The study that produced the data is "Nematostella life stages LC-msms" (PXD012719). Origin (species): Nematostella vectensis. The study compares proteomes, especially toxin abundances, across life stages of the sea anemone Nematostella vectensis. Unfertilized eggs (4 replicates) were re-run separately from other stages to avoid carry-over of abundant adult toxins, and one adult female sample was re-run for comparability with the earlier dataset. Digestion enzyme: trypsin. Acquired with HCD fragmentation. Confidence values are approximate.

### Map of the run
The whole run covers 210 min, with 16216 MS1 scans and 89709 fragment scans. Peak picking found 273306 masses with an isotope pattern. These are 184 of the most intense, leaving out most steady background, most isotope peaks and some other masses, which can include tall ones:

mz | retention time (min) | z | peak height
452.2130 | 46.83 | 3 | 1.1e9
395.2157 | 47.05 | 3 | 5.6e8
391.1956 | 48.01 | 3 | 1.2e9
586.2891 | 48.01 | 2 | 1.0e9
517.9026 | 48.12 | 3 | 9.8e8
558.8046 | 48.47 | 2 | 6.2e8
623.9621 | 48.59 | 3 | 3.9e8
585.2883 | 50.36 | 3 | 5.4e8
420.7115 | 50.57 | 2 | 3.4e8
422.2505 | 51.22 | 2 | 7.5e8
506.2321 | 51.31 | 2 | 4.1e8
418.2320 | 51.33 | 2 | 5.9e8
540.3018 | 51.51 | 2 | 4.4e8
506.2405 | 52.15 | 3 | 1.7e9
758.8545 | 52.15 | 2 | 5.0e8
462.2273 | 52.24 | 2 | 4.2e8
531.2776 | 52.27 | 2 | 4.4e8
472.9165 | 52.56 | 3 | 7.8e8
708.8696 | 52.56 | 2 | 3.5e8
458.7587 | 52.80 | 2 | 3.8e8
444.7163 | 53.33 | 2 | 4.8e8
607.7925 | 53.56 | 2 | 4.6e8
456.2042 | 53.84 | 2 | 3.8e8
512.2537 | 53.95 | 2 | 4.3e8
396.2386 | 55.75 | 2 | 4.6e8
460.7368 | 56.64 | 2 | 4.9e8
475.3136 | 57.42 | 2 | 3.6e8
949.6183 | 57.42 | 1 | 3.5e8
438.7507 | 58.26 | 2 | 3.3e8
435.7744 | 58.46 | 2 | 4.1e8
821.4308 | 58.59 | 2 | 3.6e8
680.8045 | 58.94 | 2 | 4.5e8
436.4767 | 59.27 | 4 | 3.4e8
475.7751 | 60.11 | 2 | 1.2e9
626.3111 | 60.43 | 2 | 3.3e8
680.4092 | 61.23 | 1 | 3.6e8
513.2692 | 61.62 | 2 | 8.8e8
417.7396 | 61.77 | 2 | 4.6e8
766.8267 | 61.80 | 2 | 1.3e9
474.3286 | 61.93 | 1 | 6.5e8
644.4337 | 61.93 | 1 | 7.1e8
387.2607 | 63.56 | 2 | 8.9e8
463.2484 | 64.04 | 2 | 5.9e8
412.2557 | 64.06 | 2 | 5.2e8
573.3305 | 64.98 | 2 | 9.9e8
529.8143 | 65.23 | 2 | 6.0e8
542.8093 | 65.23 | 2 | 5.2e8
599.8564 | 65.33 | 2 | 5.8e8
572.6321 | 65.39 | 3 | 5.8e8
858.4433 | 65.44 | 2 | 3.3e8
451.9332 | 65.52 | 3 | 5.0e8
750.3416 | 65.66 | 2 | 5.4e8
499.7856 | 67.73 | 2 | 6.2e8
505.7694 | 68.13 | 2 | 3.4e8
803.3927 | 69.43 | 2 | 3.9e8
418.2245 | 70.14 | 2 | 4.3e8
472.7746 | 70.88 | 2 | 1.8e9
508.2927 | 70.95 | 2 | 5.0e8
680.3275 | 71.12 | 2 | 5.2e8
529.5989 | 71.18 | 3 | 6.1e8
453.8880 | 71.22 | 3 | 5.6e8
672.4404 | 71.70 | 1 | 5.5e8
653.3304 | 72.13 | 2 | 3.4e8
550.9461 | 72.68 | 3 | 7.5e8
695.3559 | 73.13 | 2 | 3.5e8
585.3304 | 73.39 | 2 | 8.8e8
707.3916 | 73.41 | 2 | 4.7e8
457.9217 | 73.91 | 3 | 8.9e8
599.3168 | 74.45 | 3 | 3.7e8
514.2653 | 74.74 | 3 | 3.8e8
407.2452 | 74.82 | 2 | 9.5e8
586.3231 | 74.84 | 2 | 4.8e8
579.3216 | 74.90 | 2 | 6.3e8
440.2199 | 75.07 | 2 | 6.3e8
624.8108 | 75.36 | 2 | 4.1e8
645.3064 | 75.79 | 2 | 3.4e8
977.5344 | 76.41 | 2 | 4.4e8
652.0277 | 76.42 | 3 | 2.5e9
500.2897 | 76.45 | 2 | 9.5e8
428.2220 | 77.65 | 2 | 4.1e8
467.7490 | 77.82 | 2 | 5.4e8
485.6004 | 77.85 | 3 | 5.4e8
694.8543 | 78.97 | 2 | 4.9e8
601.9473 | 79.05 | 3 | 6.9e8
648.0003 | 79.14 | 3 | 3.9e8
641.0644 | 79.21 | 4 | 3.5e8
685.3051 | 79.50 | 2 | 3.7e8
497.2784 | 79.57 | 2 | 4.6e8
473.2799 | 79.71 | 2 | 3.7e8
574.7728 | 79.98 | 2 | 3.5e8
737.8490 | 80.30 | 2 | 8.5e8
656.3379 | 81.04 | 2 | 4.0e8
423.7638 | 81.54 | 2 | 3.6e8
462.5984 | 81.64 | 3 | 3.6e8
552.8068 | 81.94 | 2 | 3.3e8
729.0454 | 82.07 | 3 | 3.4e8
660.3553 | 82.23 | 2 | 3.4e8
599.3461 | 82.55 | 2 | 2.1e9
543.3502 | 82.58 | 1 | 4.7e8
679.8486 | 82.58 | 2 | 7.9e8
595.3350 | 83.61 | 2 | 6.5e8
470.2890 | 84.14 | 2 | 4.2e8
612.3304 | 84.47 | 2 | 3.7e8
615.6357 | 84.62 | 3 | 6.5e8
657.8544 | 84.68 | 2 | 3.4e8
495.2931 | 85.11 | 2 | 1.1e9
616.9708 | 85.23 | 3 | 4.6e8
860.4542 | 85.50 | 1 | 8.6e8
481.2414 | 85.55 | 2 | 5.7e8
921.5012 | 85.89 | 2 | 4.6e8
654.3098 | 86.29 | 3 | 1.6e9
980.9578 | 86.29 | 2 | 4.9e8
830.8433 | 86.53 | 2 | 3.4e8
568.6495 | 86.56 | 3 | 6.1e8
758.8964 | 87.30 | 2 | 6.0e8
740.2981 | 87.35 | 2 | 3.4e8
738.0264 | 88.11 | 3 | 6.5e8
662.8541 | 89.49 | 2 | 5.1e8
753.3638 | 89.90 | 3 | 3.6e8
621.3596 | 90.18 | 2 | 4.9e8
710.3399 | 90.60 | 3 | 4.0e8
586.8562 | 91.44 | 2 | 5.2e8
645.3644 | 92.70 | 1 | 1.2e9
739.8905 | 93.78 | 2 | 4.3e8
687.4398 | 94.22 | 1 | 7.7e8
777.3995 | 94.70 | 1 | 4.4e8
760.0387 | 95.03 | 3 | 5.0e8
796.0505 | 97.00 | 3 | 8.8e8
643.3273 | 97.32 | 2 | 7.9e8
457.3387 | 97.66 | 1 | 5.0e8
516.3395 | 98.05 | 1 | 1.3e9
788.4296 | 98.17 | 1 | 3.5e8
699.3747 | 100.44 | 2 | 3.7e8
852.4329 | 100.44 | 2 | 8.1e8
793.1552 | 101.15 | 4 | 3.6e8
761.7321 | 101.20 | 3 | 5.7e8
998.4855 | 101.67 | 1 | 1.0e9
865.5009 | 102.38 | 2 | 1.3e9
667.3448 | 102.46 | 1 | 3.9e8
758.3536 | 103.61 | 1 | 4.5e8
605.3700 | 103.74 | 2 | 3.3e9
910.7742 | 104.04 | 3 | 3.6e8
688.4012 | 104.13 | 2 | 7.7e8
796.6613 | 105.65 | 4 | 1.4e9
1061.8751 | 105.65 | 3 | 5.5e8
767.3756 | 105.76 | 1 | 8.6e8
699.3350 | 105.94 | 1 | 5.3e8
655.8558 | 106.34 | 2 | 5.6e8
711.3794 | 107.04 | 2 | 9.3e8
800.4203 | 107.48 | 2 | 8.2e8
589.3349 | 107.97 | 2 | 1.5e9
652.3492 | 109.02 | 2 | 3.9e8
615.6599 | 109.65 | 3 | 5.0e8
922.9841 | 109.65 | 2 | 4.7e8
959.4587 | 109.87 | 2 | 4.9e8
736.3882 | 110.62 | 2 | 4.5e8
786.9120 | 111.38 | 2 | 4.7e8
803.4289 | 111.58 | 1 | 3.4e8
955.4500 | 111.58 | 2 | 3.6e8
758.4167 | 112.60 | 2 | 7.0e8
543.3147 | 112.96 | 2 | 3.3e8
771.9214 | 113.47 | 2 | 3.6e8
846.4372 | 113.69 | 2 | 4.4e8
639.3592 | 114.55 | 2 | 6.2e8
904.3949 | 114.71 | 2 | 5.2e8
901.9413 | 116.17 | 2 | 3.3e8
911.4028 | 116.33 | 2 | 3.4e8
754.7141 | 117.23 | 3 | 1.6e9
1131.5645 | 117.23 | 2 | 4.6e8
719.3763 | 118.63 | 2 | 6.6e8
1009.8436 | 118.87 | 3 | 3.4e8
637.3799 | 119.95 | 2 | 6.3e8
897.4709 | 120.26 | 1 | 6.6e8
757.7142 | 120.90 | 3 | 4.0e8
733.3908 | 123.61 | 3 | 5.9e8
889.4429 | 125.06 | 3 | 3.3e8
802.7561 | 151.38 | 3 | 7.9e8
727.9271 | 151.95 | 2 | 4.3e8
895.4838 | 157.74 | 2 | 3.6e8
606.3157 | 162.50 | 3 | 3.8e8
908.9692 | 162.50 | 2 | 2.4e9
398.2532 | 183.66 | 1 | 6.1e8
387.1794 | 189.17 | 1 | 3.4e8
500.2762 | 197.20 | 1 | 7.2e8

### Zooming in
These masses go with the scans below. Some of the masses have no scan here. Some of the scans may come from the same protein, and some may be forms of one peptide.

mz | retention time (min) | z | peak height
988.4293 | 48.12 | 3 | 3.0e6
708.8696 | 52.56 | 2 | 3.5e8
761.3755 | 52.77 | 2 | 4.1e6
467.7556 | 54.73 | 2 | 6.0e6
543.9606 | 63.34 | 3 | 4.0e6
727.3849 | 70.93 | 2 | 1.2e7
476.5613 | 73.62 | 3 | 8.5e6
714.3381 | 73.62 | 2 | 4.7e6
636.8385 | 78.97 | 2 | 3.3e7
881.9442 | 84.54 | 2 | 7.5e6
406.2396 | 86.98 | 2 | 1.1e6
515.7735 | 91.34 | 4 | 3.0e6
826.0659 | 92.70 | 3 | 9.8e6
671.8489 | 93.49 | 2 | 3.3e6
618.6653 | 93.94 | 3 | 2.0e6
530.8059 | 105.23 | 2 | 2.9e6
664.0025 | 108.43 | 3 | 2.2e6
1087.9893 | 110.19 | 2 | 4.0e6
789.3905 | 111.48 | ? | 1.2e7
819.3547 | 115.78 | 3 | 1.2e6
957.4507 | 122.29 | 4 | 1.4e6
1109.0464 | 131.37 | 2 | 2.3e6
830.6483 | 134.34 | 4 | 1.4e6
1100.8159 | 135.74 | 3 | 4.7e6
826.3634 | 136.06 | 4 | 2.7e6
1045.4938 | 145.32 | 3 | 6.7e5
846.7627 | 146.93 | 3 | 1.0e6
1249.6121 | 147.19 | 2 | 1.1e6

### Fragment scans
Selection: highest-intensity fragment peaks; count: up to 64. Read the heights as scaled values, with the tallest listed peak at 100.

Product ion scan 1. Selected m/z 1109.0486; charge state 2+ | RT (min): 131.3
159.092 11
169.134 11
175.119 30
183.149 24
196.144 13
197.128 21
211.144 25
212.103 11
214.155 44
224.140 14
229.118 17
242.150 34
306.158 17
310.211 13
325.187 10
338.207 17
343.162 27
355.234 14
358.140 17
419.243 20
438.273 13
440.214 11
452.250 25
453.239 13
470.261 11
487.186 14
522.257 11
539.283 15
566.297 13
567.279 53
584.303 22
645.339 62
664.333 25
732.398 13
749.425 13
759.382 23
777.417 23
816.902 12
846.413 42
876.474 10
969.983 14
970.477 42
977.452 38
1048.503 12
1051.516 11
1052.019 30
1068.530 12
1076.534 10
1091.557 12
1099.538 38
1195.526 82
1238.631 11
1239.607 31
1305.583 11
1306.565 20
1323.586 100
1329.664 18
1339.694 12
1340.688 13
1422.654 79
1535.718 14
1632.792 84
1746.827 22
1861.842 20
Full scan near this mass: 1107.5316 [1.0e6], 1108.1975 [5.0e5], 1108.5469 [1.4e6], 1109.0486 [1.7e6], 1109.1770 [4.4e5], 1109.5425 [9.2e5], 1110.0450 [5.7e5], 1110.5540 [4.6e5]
Peptide call: QILDNPIVQSMMSNPELMR as its M+1 isotope (confident)
Peaks accounted for:
- 175.119: y1
- 183.149: internal-PI-28
- 211.144: internal-PI
- 212.103: internal-NP
- 214.155: a2
- 224.140: b2-18
- 229.118: internal-LD
- 242.150: b2
- 306.158: y2
- 310.211: internal-PIV
- 325.187: internal-NPI
- 338.207: b3-17
- 343.162: internal-LDN
- 355.234: b3
- 419.243: y3
- 438.273: internal-PIVQ
- 440.214: internal-LDNP
- 452.250: b4-18
- 453.239: b4-17
- 470.261: b4
- 566.297: b5-18
- 567.279: b5-17
- 584.303: b5
- 645.339: y5
- 664.333: b6-17
- 759.382: y6
- 777.417: b7-17
- 816.902: y14^2
- 846.413: y7
- 876.474: b8-17
- 977.452: y8
- 1099.538: precursor-18^2
- 1195.526: y10
- 1305.583: y11-18
- 1306.565: y11-17
- 1323.586: y11
- 1422.654: y12
- 1632.792: y14
- 1746.827: y15

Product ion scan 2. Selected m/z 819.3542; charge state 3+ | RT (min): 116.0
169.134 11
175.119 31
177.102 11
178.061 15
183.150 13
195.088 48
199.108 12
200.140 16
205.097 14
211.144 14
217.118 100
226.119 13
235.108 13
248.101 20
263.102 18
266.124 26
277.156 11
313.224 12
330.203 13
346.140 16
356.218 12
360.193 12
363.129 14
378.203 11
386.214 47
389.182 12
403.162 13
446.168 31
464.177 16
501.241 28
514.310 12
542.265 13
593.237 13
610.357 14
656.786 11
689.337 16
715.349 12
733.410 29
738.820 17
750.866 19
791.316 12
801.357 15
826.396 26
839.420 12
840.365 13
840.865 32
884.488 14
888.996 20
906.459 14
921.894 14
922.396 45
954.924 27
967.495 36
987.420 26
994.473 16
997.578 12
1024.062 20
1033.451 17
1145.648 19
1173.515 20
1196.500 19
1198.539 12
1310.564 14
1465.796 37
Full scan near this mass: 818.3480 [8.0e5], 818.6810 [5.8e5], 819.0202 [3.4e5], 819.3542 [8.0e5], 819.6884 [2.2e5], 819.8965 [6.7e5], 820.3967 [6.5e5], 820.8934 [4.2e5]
Peptide call: WTDGSPVDWTHWWNGEPNDR as its M+1 isotope (probable)
Peaks accounted for:
- 175.119: y1
- 403.162: b3
- 501.241: y4
- 801.357: y7
- 954.924: y15^2
- 987.420: y8
- 1173.515: y9
- 1310.564: y10

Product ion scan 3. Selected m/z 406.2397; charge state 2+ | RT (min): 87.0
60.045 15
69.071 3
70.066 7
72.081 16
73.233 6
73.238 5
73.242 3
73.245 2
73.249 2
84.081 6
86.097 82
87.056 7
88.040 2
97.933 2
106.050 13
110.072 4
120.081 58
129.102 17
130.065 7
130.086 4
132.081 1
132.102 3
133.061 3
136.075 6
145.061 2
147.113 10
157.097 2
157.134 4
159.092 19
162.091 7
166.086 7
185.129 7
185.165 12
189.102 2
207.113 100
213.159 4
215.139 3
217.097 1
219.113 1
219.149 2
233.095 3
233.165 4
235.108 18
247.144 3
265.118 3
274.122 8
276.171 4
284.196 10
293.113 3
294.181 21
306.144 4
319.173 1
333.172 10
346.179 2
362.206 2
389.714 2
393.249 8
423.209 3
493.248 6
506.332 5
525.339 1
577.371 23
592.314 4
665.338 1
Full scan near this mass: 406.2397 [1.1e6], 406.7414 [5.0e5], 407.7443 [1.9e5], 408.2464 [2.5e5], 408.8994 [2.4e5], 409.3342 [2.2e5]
Peptide call: SFALVFK (confident)
Peaks accounted for:
- 60.045: a1
- 72.081: immonium V
- 84.081: immonium K-17
- 86.097: immonium L/I
- 120.081: immonium F
- 129.102: y1-18
- 130.086: y1-17
- 147.113: y1
- 157.134: internal-AL-28
- 185.129: internal-AL
- 185.165: internal-LV-28
- 207.113: a2
- 213.159: internal-LV
- 217.097: b2-18
- 219.113: internal-FA
- 219.149: internal-VF-28
- 235.108: b2
- 247.144: internal-VF
- 276.171: y2-18
- 284.196: internal-ALV
- 294.181: y2
- 306.144: b3
- 393.249: y3
- 506.332: y4
- 577.371: y5

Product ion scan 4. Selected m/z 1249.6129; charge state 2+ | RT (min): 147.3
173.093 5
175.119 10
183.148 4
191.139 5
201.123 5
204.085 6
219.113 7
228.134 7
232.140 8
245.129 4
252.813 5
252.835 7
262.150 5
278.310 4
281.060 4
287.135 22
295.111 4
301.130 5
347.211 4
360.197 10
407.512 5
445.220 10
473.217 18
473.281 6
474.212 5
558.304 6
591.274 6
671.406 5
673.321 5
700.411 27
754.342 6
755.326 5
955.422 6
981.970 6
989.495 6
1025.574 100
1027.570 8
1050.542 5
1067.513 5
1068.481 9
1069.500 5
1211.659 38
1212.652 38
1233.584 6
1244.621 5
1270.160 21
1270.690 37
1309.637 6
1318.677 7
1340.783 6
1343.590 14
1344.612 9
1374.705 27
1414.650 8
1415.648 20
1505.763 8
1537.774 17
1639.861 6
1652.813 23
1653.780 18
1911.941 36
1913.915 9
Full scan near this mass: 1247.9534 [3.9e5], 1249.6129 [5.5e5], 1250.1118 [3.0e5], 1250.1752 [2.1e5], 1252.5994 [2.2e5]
Peptide call: TANWISTADYYWPLDNIIQGR as its M+1 isotope (confident)
Peaks accounted for:
- 173.093: b2
- 175.119: y1
- 201.123: internal-IS
- 228.134: internal-NI
- 232.140: y2
- 287.135: b3
- 301.130: internal-NW
- 360.197: y3
- 445.220: a4
- 473.217: b4
- 473.281: y4
- 673.321: b6
- 700.411: y6
- 1025.574: y9
- 1211.659: y10
- 1374.705: y11
- 1537.774: y12
- 1652.813: y13
- 1911.941: y16

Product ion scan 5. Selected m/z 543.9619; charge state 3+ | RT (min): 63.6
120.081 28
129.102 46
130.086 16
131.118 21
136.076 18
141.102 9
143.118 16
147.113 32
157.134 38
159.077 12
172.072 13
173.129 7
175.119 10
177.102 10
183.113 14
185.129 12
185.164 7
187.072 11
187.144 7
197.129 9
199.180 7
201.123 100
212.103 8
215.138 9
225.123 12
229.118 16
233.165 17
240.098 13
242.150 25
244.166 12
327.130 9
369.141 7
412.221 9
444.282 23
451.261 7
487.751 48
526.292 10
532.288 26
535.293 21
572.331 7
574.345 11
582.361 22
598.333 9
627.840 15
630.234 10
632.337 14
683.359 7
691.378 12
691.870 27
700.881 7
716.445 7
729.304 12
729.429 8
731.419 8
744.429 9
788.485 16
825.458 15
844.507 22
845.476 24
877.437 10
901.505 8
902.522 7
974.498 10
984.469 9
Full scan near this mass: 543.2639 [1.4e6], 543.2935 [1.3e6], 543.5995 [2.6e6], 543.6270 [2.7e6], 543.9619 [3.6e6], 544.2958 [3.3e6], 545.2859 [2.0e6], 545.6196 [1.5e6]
Peptide call: DLQQEISNKQPSIK as its M+2 isotope (probable)
Peaks accounted for:
- 129.102: y1-18
- 130.086: y1-17
- 147.113: y1
- 201.123: a2
- 229.118: b2
- 444.282: y4
- 451.261: y8^2
- 627.840: y11-17^2
- 691.378: y12-18^2
- 691.870: y12-17^2
- 901.505: y8

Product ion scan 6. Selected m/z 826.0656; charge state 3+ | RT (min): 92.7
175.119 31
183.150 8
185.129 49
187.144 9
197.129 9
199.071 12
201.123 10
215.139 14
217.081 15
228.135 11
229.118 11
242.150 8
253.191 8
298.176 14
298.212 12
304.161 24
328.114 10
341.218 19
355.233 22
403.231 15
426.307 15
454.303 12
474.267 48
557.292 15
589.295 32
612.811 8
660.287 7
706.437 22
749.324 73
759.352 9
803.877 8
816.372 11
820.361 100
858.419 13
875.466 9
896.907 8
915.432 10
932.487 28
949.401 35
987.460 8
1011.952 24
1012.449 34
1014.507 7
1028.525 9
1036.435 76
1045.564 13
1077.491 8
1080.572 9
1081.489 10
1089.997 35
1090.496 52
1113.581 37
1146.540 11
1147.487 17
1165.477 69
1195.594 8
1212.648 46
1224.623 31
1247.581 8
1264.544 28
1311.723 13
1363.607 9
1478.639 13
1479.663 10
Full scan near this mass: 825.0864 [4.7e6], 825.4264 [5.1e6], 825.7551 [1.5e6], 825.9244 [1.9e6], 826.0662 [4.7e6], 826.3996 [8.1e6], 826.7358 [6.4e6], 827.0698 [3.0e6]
Peptide call: ALIGVTEADKDVVESEAC[Carbamidomethyl]DAVER (confident)
Peaks accounted for:
- 175.119: y1
- 185.129: b2
- 199.071: internal-ES-18
- 201.123: internal-VT
- 217.081: internal-ES
- 229.118: internal-VE
- 298.212: b3
- 304.161: y2
- 355.233: b4
- 403.231: y3
- 426.307: a5
- 454.303: b5
- 474.267: y4
- 557.292: b11^2
- 589.295: y5
- 749.324: y6
- 803.877: y14^2
- 820.361: y7
- 896.907: y16^2
- 949.401: y8
- 1011.952: y18^2
- 1012.449: y18^2 13C
- 1036.435: y9
- 1081.489: y20-17^2
- 1089.997: y20^2
- 1090.496: y20^2 13C
- 1113.581: b11
- 1146.540: y21^2
- 1165.477: y10
- 1212.648: b12
- 1264.544: y11
- 1311.723: b13
- 1363.607: y12
- 1478.639: y13

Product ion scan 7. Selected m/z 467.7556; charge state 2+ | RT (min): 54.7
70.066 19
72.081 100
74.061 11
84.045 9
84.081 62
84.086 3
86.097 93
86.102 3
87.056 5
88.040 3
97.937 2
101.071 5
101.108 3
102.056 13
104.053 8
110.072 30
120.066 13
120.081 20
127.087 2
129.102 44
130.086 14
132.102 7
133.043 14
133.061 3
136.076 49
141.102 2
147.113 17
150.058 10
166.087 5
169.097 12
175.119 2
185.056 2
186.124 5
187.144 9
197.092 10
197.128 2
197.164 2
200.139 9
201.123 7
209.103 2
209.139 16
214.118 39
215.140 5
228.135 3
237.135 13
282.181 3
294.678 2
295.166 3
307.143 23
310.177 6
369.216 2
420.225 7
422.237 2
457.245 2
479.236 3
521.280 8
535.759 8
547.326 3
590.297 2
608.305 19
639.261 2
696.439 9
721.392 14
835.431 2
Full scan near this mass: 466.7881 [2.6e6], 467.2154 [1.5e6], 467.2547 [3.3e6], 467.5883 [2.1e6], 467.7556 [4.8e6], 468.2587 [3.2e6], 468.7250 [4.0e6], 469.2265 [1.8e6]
Peptide call: VNLSTIC[Carbamidomethyl]K (confident)
Peaks accounted for:
- 72.081: immonium V
- 74.061: immonium T
- 84.081: immonium K-17
- 86.097: immonium L/I
- 87.056: immonium N
- 101.108: immonium K
- 129.102: y1-18
- 130.086: y1-17
- 133.043: immonium C(cam)
- 147.113: y1
- 186.124: a2
- 187.144: internal-TI-28
- 197.092: b2-17
- 197.128: internal-TI-18
- 200.139: internal-NL-28
- 201.123: internal-LS
- 214.118: b2
- 215.140: internal-TI
- 228.135: internal-NL
- 307.143: y2
- 310.177: b3-17
- 420.225: y3
- 521.280: y4
- 590.297: y5-18
- 608.305: y5
- 721.392: y6
- 835.431: y7

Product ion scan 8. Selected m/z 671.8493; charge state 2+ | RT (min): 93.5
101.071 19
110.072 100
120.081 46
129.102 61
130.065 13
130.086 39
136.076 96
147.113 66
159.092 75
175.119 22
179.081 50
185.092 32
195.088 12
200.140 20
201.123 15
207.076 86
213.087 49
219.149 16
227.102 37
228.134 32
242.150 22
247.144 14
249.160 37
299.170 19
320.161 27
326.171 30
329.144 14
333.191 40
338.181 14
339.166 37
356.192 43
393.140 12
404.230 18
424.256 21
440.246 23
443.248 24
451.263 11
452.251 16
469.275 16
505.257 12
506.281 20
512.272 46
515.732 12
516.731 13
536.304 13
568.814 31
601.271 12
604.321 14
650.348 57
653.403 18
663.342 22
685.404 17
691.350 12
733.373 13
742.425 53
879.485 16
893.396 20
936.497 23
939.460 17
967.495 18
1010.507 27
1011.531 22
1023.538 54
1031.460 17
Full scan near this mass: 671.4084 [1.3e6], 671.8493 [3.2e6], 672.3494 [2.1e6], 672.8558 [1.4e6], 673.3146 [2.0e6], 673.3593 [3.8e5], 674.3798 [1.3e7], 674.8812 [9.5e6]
Peptide call: [Carbamyl]-YISGHGPLAAWK (probable)
Peaks accounted for:
- 110.072: immonium H
- 129.102: y1-18
- 130.086: y1-17
- 136.076: immonium Y
- 147.113: y1
- 159.092: immonium W
- 179.081: a1
- 195.088: internal-GH
- 201.123: internal-IS
- 207.076: b1
- 320.161: b2
- 333.191: y2
- 404.230: y3
- 440.246: y8^2
- 512.272: y10^2
- 568.814: y11^2
- 601.271: b5
- 663.342: precursor-17^2
- 685.404: y6
- 742.425: y7
- 879.485: y8
- 936.497: y9
- 939.460: b9
- 1010.507: b10
- 1023.538: y10

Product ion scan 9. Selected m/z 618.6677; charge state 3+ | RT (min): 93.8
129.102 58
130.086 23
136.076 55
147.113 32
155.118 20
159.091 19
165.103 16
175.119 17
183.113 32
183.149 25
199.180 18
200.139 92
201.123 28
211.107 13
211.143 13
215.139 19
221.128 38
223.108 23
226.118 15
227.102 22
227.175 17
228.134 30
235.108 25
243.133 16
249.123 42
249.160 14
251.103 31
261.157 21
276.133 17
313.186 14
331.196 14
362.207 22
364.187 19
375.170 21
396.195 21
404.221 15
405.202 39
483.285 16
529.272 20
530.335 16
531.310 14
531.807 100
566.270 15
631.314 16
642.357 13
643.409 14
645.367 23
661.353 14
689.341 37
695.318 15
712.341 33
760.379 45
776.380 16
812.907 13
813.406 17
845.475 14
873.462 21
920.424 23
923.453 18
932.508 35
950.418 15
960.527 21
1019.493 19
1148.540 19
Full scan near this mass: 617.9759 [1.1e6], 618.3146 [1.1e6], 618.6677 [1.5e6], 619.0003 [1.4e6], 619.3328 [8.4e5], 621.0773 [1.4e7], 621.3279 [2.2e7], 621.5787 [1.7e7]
Peptide call: QVHAFEPLSSDLAQIAK (probable)
Peaks accounted for:
- 129.102: y1-18
- 130.086: y1-17
- 147.113: y1
- 200.139: a2
- 201.123: y2-17
- 211.107: b2-17
- 228.134: b2
- 313.186: internal-LAQ
- 396.195: b7-18^2
- 405.202: b7^2
- 530.335: y5
- 566.270: b5-17
- 643.409: y6
- 689.341: b13-18^2
- 695.318: b6-17
- 712.341: b6
- 845.475: y8
- 932.508: y9

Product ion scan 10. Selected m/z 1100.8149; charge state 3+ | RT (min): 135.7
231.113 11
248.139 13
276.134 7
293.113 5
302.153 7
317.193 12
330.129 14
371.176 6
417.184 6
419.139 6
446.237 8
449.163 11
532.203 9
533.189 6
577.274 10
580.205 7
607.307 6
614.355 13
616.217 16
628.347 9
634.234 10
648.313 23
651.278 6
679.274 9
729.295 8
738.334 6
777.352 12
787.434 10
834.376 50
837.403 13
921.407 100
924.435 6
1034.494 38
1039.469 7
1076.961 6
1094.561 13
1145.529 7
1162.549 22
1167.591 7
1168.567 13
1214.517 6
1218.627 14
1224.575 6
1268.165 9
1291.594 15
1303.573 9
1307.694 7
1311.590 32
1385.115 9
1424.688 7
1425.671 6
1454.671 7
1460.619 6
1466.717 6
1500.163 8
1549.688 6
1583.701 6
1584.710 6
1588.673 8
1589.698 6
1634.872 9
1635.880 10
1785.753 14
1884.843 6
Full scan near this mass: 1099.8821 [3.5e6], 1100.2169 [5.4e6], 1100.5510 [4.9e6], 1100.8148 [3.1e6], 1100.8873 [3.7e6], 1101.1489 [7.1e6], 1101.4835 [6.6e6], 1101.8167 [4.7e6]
Peptide call: AMVDDFPLC[Carbamidomethyl]VHMVSDEYEQLSGEAMEAAR (confident)
Peaks accounted for:
- 293.113: internal-EY
- 302.153: b3
- 317.193: y3
- 330.129: internal-VDD
- 371.176: internal-PLC[Carbamidomethyl]
- 417.184: b4
- 446.237: y4
- 532.203: b5
- 577.274: y5
- 648.313: y6
- 651.278: a6
- 679.274: b6
- 777.352: y7
- 834.376: y8
- 921.407: y9
- 1034.494: y10
- 1076.961: y19^2
- 1145.529: y11-17
- 1162.549: y11
- 1291.594: y12
- 1311.590: y23^2
- 1385.115: y24^2
- 1454.671: y13
- 1500.163: y26^2
- 1549.688: y27^2
- 1583.701: y14
- 1584.710: b14-18
- 1785.753: y16
- 1884.843: y17

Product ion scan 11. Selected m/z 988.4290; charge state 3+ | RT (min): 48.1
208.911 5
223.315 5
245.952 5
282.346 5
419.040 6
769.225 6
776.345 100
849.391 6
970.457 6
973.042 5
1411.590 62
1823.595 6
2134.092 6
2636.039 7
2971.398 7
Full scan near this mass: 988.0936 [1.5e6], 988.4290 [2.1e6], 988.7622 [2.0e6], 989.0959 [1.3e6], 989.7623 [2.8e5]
Peptide call: unidentified

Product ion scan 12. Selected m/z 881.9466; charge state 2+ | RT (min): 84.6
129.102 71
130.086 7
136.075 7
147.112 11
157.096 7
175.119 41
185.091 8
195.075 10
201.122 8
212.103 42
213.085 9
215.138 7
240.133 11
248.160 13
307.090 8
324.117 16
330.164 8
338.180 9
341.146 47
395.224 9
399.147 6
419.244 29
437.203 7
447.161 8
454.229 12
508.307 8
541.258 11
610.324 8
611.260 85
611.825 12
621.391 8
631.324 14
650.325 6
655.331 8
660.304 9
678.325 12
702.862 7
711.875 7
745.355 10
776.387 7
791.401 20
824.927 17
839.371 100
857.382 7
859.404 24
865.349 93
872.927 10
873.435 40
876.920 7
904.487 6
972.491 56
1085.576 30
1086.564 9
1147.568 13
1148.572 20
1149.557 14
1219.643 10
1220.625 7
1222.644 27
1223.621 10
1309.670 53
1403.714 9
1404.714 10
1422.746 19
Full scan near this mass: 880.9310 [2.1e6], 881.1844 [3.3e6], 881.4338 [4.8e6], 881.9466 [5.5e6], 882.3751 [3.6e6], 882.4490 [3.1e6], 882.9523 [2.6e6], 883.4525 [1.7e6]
Peptide call: NPEISHILNNPDLMR (confident)
Peaks accounted for:
- 175.119: y1
- 185.091: internal-PD-28
- 195.075: b2-17
- 201.122: internal-IS
- 212.103: b2
- 213.085: internal-PD
- 324.117: b3-17
- 330.164: internal-EIS
- 338.180: internal-ISH
- 341.146: b3
- 419.244: y3
- 437.203: b4-17
- 454.229: b4
- 541.258: b5
- 611.825: y10^2
- 631.324: y5
- 650.325: a6
- 655.331: y11^2
- 660.304: b6-18
- 678.325: b6
- 702.862: y12-18^2
- 711.875: y12^2
- 745.355: y6
- 776.387: y13^2
- 791.401: b7
- 824.927: y14^2
- 859.404: y7
- 872.927: precursor-18^2
- 873.435: precursor-17^2
- 904.487: b8
- 972.491: y8
- 1085.576: y9
- 1222.644: y10
- 1309.670: y11
- 1422.746: y12

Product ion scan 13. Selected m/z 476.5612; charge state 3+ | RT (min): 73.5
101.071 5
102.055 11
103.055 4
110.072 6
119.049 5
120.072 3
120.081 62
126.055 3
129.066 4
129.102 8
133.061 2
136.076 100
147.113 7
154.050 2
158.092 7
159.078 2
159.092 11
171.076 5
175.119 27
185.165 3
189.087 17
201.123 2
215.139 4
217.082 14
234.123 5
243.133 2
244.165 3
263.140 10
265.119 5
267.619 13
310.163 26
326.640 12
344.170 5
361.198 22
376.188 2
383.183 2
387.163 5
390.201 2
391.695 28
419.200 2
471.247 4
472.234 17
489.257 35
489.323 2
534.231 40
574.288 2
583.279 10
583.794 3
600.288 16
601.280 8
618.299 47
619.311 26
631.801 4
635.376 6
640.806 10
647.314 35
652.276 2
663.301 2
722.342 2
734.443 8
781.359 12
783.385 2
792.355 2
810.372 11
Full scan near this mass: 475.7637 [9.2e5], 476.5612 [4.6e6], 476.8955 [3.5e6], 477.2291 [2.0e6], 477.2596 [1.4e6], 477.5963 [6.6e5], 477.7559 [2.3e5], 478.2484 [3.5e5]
Peptide call: FDRDIYEQWR (confident)
Peaks accounted for:
- 101.071: immonium Q
- 102.055: immonium E
- 120.081: immonium F
- 136.076: immonium Y
- 158.092: y1-17
- 159.092: immonium W
- 175.119: y1
- 267.619: b4^2
- 344.170: y2-17
- 361.198: y2
- 387.163: internal-DRD
- 419.200: b3
- 471.247: y3-18
- 472.234: y3-17
- 489.257: y3
- 534.231: b4
- 574.288: y8-18^2
- 600.288: y4-18
- 618.299: y4
- 631.801: y9-18^2
- 640.806: y9^2
- 647.314: b5
- 781.359: y5
- 810.372: b6

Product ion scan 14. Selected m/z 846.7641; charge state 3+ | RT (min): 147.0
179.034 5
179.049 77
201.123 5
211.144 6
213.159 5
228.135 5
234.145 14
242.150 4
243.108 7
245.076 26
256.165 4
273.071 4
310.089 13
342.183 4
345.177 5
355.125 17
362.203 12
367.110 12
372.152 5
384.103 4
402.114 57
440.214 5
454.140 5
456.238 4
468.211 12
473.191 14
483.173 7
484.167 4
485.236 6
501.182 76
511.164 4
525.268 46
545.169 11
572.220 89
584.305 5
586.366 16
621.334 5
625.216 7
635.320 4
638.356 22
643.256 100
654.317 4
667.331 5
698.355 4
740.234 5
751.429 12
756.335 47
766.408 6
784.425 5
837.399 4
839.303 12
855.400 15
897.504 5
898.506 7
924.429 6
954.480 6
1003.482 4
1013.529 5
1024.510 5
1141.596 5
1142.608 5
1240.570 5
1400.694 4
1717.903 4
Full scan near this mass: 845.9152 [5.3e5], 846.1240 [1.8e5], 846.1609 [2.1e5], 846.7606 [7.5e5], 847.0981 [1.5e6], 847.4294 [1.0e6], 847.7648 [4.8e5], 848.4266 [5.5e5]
Peptide call: QGADLVSILNQEEQDFLIYQSK (confident)
Peaks accounted for:
- 234.145: y2
- 345.177: y3-17
- 355.125: b4-17
- 362.203: y3
- 372.152: b4
- 468.211: b5-17
- 485.236: b5
- 525.268: y4
- 584.305: b6
- 638.356: y5
- 654.317: b7-17
- 751.429: y6
- 766.408: b8-18
- 784.425: b8
- 897.504: b9
- 898.506: y7
- 1013.529: y8
- 1141.596: y9
- 1142.608: y9 13C

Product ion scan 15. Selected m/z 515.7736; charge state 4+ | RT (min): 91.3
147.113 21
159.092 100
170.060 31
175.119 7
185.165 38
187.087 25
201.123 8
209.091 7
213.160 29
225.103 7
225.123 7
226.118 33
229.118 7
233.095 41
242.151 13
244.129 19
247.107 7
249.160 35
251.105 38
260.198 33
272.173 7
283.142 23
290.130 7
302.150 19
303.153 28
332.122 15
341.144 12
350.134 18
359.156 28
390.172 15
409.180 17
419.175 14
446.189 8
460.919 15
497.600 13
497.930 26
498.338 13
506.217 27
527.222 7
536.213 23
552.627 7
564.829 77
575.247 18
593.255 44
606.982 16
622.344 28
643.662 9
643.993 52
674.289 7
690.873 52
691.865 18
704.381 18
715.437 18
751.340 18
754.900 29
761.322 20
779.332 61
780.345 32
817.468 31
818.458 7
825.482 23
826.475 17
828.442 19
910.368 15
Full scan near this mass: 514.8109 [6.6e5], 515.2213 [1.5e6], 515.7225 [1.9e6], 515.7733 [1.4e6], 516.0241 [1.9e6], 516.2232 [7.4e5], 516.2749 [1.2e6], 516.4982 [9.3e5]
Peptide call: LQYFQHDFRPTELLPR (confident)
Peaks accounted for:
- 175.119: y1
- 225.123: b2-17
- 242.151: b2
- 272.173: y2
- 460.919: y11^3
- 498.338: y4
- 552.627: y13^3
- 564.829: y9^2
- 606.982: y14^3
- 622.344: y10^2
- 690.873: y11^2
- 754.900: y12^2
- 825.482: y7
- 828.442: y13^2

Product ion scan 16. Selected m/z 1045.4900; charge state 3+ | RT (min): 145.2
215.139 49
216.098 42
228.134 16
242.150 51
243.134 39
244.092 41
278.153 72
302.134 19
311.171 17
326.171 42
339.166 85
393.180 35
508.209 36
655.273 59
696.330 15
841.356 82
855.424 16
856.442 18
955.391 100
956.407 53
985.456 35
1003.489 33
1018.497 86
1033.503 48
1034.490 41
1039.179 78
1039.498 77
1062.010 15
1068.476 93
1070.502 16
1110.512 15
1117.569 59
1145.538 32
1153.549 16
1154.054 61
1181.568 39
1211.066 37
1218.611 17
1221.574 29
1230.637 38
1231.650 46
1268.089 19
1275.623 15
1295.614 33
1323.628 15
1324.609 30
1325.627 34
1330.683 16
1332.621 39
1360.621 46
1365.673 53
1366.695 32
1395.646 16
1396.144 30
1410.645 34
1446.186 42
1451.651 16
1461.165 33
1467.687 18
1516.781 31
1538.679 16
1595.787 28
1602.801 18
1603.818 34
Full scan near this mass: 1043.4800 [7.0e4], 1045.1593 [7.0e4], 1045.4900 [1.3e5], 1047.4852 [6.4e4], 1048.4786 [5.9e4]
Peptide call: LTEAANLSDRFFTEQDNLLNWFDDMK as its M+1 isotope (confident)
Peaks accounted for:
- 215.139: b2
- 216.098: internal-QD-28
- 228.134: internal-NL
- 244.092: internal-QD
- 278.153: y2
- 302.134: internal-TEA
- 326.171: b3-18
- 393.180: y3
- 508.209: y4
- 655.273: y5
- 841.356: y6
- 955.391: y7
- 1033.503: b18^2
- 1039.498: precursor-17^3
- 1068.476: y8
- 1181.568: y9
- 1211.066: y19^2
- 1218.611: b11
- 1295.614: y10
- 1324.609: y21^2
- 1365.673: b12
- 1395.646: y23^2
- 1396.144: y23^2 13C
- 1410.645: y11
- 1451.651: y24-17^2
- 1538.679: y12
- 1595.787: b14

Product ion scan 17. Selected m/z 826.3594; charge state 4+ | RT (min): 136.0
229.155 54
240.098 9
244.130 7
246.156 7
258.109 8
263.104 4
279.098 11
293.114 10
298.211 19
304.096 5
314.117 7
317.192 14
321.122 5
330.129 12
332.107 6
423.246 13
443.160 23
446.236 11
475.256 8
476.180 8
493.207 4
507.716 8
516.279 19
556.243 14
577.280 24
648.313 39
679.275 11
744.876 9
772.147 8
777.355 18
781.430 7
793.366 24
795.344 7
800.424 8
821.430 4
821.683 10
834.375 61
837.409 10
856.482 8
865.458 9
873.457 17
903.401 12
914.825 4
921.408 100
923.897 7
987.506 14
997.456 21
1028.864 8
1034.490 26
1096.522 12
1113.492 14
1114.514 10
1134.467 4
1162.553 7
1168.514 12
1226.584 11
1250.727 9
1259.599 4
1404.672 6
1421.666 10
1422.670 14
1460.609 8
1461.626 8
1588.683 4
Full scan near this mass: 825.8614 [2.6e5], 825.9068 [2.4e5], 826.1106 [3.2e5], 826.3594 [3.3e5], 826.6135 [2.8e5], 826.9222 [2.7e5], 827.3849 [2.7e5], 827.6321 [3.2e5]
Peptide call: AMVDDFPLC[Carbamidomethyl]VHMVSDEYEQLSGEAMEAAR as its M+2 isotope (possible); or AMVDDFPLC[Carbamidomethyl]VHMVSDEYEQ[Deamidated]LSGEAMEAAR as its M+1 isotope (unlikely)
Either deamidation, or the instrument picked a heavier isotope.
Fragments explained for the leading candidate:
- 240.098: internal-GEA-18
- 246.156: y2
- 258.109: internal-GEA
- 317.192: y3
- 330.129: internal-VDD
- 332.107: internal-SDE
- 446.236: y4
- 577.280: y5
- 648.313: y6
- 679.275: b6
- 777.355: y7
- 834.375: y8
- 903.401: y9-18
- 921.408: y9
- 923.897: b16^2
- 1034.490: y10
- 1162.553: y11

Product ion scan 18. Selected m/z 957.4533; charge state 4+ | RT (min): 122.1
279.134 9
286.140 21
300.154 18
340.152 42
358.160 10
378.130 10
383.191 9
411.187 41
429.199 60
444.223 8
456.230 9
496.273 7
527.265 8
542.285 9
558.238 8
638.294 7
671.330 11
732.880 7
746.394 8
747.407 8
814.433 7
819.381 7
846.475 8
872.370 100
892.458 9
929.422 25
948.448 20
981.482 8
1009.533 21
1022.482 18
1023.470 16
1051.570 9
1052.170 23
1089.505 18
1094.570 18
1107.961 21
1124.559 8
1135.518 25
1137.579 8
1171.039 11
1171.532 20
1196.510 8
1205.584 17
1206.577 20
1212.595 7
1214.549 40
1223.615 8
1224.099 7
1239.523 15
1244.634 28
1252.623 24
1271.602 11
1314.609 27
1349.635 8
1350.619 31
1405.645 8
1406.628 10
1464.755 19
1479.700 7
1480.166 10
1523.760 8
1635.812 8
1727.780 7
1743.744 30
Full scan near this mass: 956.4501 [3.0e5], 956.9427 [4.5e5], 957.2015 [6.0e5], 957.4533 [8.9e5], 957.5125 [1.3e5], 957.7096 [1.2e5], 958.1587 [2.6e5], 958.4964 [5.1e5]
Peptide call: EIDAIEPVMQASLSAGNELIPHC[Carbamidomethyl]DEDDRDIVNMK as its M+2 isotope (probable)
Peaks accounted for:
- 300.154: internal-IDA
- 340.152: b3-18
- 358.160: b3
- 411.187: b4-18
- 429.199: b4
- 456.230: internal-PVMQ
- 527.265: internal-PVMQA
- 542.285: b5
- 671.330: b6
- 872.370: y14^2
- 1052.170: y28^3
- 1135.518: y19^2
- 1171.039: y20^2
- 1171.532: y20^2 13C
- 1214.549: y21^2
- 1314.609: y23^2
- 1405.645: y25-17^2
- 1479.700: y26^2
- 1743.744: y14

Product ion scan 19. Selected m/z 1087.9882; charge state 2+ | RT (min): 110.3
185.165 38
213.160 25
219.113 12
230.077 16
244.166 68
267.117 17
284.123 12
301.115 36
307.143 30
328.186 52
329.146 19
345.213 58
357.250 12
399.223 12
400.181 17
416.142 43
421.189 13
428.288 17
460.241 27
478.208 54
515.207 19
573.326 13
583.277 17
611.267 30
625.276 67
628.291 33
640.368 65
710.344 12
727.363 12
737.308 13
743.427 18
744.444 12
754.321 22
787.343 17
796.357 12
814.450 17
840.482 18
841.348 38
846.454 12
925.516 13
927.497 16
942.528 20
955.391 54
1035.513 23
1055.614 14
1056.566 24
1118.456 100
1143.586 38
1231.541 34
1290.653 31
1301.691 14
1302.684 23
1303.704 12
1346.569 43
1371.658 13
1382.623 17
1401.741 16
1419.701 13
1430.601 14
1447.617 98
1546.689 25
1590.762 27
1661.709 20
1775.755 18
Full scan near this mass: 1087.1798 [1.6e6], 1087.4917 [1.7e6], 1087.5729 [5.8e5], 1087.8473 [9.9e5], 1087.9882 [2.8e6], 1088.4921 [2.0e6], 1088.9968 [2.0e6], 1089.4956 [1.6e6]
Peptide call: VLDANDVTDIYNSEFGNC[Carbamidomethyl]K as its M+1 isotope (confident)
Peaks accounted for:
- 185.165: a2
- 213.160: b2
- 230.077: internal-ND
- 301.115: internal-DAN
- 307.143: y2
- 328.186: b3
- 329.146: internal-NDV
- 399.223: b4
- 400.181: internal-ANDV
- 416.142: internal-DAND
- 421.189: y3
- 478.208: y4
- 611.267: b6-17
- 625.276: y5
- 628.291: b6
- 727.363: b7
- 754.321: y6
- 841.348: y7
- 955.391: y8
- 1118.456: y9
- 1231.541: y10
- 1346.569: y11
- 1430.601: y12-17
- 1447.617: y12
- 1546.689: y13
- 1661.709: y14
- 1775.755: y15

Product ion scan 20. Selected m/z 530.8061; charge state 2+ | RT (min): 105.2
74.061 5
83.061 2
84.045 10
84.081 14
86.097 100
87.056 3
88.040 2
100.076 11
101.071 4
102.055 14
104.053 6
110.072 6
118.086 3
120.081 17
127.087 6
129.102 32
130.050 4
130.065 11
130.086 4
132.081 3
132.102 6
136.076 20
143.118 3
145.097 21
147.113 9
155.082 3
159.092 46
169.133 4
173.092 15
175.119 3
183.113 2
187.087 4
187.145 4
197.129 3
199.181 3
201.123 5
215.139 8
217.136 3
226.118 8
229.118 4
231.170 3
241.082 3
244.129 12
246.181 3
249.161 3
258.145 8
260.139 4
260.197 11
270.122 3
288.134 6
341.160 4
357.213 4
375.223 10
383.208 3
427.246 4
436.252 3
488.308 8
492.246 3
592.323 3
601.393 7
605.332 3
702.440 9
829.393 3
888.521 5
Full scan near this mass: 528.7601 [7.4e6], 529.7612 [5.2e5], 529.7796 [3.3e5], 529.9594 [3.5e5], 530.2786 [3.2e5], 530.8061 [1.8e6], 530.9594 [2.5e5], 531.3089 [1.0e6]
Peptide call: ATWTLIDKL (confident)
Peaks accounted for:
- 74.061: immonium T
- 84.081: immonium K-17
- 86.097: immonium L/I
- 88.040: immonium D
- 132.102: y1
- 145.097: a2
- 155.082: b2-18
- 159.092: immonium W
- 173.092: b2
- 187.145: internal-TL-28
- 197.129: internal-TL-18
- 201.123: internal-ID-28
- 215.139: internal-TL
- 229.118: internal-ID
- 244.129: internal-DK
- 260.139: internal-TW-28
- 260.197: y2
- 270.122: internal-TW-18
- 288.134: internal-TW
- 341.160: b3-18
- 357.213: y3-18
- 375.223: y3
- 436.252: y7-17^2
- 488.308: y4
- 601.393: y5
- 702.440: y6
- 888.521: y7

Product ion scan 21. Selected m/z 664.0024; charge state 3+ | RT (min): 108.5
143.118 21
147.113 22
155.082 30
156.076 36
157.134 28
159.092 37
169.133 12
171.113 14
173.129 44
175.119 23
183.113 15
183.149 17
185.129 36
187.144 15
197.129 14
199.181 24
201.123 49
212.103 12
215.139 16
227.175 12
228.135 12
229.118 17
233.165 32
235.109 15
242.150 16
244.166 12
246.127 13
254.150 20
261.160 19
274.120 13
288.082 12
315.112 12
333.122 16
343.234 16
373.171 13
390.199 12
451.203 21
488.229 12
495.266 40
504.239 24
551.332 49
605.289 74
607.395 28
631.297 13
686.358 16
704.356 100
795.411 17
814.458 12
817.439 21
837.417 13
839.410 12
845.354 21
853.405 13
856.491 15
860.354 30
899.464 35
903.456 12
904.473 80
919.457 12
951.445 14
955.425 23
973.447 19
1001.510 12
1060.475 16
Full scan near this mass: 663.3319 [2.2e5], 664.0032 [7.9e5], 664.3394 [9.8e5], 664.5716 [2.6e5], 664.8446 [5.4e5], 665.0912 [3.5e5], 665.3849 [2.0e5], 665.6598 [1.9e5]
Peptide call: ATC[Carbamidomethyl]LGQGGDLLSIVTNNEK (confident)
Peaks accounted for:
- 147.113: y1
- 155.082: b2-18
- 315.112: b3-18
- 333.122: b3
- 373.171: y3-17
- 390.199: y3
- 504.239: y4
- 605.289: y5
- 704.356: y6
- 817.439: y7
- 860.354: b9
- 904.473: y8
- 955.425: b10-18
- 973.447: b10

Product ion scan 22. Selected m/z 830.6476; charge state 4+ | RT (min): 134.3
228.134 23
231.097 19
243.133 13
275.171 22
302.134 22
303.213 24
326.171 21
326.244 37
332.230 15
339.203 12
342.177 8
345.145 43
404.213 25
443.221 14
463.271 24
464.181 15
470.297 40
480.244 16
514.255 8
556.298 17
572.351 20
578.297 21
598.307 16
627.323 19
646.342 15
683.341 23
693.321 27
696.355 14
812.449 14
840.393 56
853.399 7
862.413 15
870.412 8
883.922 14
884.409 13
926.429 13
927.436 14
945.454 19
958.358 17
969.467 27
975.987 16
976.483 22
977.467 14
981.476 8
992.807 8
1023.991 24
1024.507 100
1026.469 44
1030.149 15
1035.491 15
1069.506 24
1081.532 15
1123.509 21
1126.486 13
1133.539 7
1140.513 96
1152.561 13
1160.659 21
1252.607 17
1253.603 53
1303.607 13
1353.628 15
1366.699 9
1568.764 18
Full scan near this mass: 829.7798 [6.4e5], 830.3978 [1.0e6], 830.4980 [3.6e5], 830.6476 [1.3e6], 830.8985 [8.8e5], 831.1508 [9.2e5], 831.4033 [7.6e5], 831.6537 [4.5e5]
Peptide call: LTEAANLSDRFFTEQDNLLNWFDDMKGK as its M+1 isotope (probable); or LTEAAN[Deamidated]LSDRFFTEQDNLLNWFDDMKGK (unlikely)
Either deamidation, or the instrument picked a heavier isotope.
Fragments explained for the leading candidate:
- 228.134: internal-NL
- 231.097: internal-TE
- 302.134: internal-TEA
- 326.171: b3-18
- 332.230: y3
- 463.271: y4
- 578.297: y5
- 683.341: b12^2
- 693.321: y6
- 696.355: b7-17
- 840.393: y7
- 853.399: b15-18^2
- 862.413: b15^2
- 977.467: y16^2
- 1024.507: b18-18^2
- 1026.469: y8
- 1035.491: y26^3
- 1081.532: b19-17^2
- 1123.509: y9-17
- 1140.513: y9
- 1253.603: y10
- 1303.607: y21^2
- 1366.699: y11

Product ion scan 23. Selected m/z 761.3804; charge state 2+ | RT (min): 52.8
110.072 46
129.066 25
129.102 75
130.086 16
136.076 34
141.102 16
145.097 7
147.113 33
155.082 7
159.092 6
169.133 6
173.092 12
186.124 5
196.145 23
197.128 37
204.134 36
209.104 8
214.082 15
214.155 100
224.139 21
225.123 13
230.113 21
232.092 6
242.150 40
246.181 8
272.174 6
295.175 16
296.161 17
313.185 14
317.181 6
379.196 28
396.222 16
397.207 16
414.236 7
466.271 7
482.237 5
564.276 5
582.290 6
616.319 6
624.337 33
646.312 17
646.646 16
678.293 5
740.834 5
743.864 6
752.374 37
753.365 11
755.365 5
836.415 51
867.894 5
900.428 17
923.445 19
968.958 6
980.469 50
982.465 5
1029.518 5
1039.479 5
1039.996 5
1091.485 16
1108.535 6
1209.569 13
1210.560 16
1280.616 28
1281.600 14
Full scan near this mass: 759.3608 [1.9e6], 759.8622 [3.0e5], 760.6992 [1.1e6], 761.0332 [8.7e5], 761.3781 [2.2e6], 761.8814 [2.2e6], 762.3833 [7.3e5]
Peptide call: QIATQGSPDGTGYVK (confident)
Peaks accounted for:
- 129.102: y1-18
- 130.086: y1-17
- 136.076: immonium Y
- 145.097: internal-AT-28
- 147.113: y1
- 155.082: internal-AT-18
- 173.092: internal-AT
- 214.155: a2
- 224.139: b2-18
- 225.123: b2-17
- 230.113: internal-TQ
- 242.150: b2
- 246.181: y2
- 295.175: b3-18
- 296.161: b3-17
- 313.185: b3
- 396.222: b4-18
- 397.207: b4-17
- 414.236: b4
- 466.271: y4
- 582.290: b6-17
- 624.337: y6
- 752.374: precursor-18^2
- 836.415: y8
- 923.445: y9
- 980.469: y10
- 1039.479: b11-17
- 1091.485: y11-17
- 1108.535: y11
- 1209.569: y12
- 1280.616: y13

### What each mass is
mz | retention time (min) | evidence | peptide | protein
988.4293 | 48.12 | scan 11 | not assigned | -
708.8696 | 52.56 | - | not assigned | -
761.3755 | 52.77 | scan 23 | QIATQGSPDGTGYVK | Macrophage mannose receptor 1-like (A7RGE1)
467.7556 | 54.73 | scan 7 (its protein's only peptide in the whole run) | VNLSTIC[Carbamidomethyl]K | Chitin-binding type-2 domain-containing protein (A7SND6) (rests on one peptide)
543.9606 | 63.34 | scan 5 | DLQQEISNKQPSIK as its M+2 isotope | Uncharacterized protein (A7T2A8)
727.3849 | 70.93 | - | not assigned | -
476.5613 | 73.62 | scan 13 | FDRDIYEQWR | 60S ribosomal protein L10 (A7RJH6)
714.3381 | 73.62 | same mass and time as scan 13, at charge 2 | FDRDIYEQWR | 60S ribosomal protein L10 (A7RJH6)
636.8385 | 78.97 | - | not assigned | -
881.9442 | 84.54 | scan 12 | NPEISHILNNPDLMR | Ubiquitin-like domain-containing protein (A7SUC7)
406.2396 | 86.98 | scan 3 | SFALVFK | Macrophage mannose receptor 1-like (A7RGE1)
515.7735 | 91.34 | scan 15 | LQYFQHDFRPTELLPR | Caspase recruitment domain-containing protein (A7RWA1)
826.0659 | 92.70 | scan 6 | ALIGVTEADKDVVESEAC[Carbamidomethyl]DAVER | Uncharacterized protein (A7T2A8)
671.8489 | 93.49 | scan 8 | [Carbamyl]-YISGHGPLAAWK | 60S ribosomal protein L10 (A7RJH6)
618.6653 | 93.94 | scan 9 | QVHAFEPLSSDLAQIAK | Uncharacterized protein (A7T2A8)
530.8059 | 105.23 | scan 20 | ATWTLIDKL | Caspase recruitment domain-containing protein (A7RWA1)
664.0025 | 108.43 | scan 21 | ATC[Carbamidomethyl]LGQGGDLLSIVTNNEK | Macrophage mannose receptor 1-like (A7RGE1)
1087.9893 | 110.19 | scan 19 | VLDANDVTDIYNSEFGNC[Carbamidomethyl]K as its M+1 isotope | Macrophage mannose receptor 1-like (A7RGE1)
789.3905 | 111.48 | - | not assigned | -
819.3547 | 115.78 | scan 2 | WTDGSPVDWTHWWNGEPNDR as its M+1 isotope | Macrophage mannose receptor 1-like (A7RGE1)
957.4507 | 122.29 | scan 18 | EIDAIEPVMQASLSAGNELIPHC[Carbamidomethyl]DEDDRDIVNMK as its M+2 isotope | Uncharacterized protein (A7T2A8)
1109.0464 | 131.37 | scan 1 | QILDNPIVQSMMSNPELMR as its M+1 isotope | Ubiquitin-like domain-containing protein (A7SUC7)
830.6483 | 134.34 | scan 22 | LTEAANLSDRFFTEQDNLLNWFDDMKGK as its M+1 isotope | Uncharacterized protein (A7T2A8)
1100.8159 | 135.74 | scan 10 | AMVDDFPLC[Carbamidomethyl]VHMVSDEYEQLSGEAMEAAR | 60S ribosomal protein L10 (A7RJH6)
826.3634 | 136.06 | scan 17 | AMVDDFPLC[Carbamidomethyl]VHMVSDEYEQLSGEAMEAAR as its M+2 isotope (uncertain) | 60S ribosomal protein L10 (A7RJH6)
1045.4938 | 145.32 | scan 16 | LTEAANLSDRFFTEQDNLLNWFDDMK as its M+1 isotope | Uncharacterized protein (A7T2A8)
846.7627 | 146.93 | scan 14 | QGADLVSILNQEEQDFLIYQSK | Macrophage mannose receptor 1-like (A7RGE1)
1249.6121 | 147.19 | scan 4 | TANWISTADYYWPLDNIIQGR as its M+1 isotope | Macrophage mannose receptor 1-like (A7RGE1)

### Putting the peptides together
- Scans 1 and 12: 2 peptides of Ubiquitin-like domain-containing protein (NEMVEDRAFT_v1g132153, A7SUC7). These scans cover residues 161-179 and 195-209 of its 266 residues.
- Scans 2, 3, 4, 14, 19, 21 and 23: 7 peptides of Macrophage mannose receptor 1-like (NEMVEDRAFT_v1g238062, A7RGE1). These scans cover residues 627-645, 708-728, 917-935, 1162-1181, 1807-1828 and 2211-2232 of its 2512 residues.
- Scans 5, 6, 9, 16, 18 and 22: 6 peptides of Uncharacterized protein (NEMVEDRAFT_v1g221291, A7T2A8). These scans cover residues 72-88, 241-263, 554-587, 609-636 and 656-669 of its 1459 residues.
- Scans 8, 10, 13 and 17: 3 peptides of 60S ribosomal protein L10 (NEMVEDRAFT_v1g178746, A7RJH6). These scans cover residues 41-69, 176-185 and 199-210 of its 214 residues.
- Scans 15 and 20: 2 peptides of Caspase recruitment domain-containing protein (NEMVEDRAFT_v1g203090, A7RWA1). These scans cover residues 13-28 and 52-60 of its 120 residues.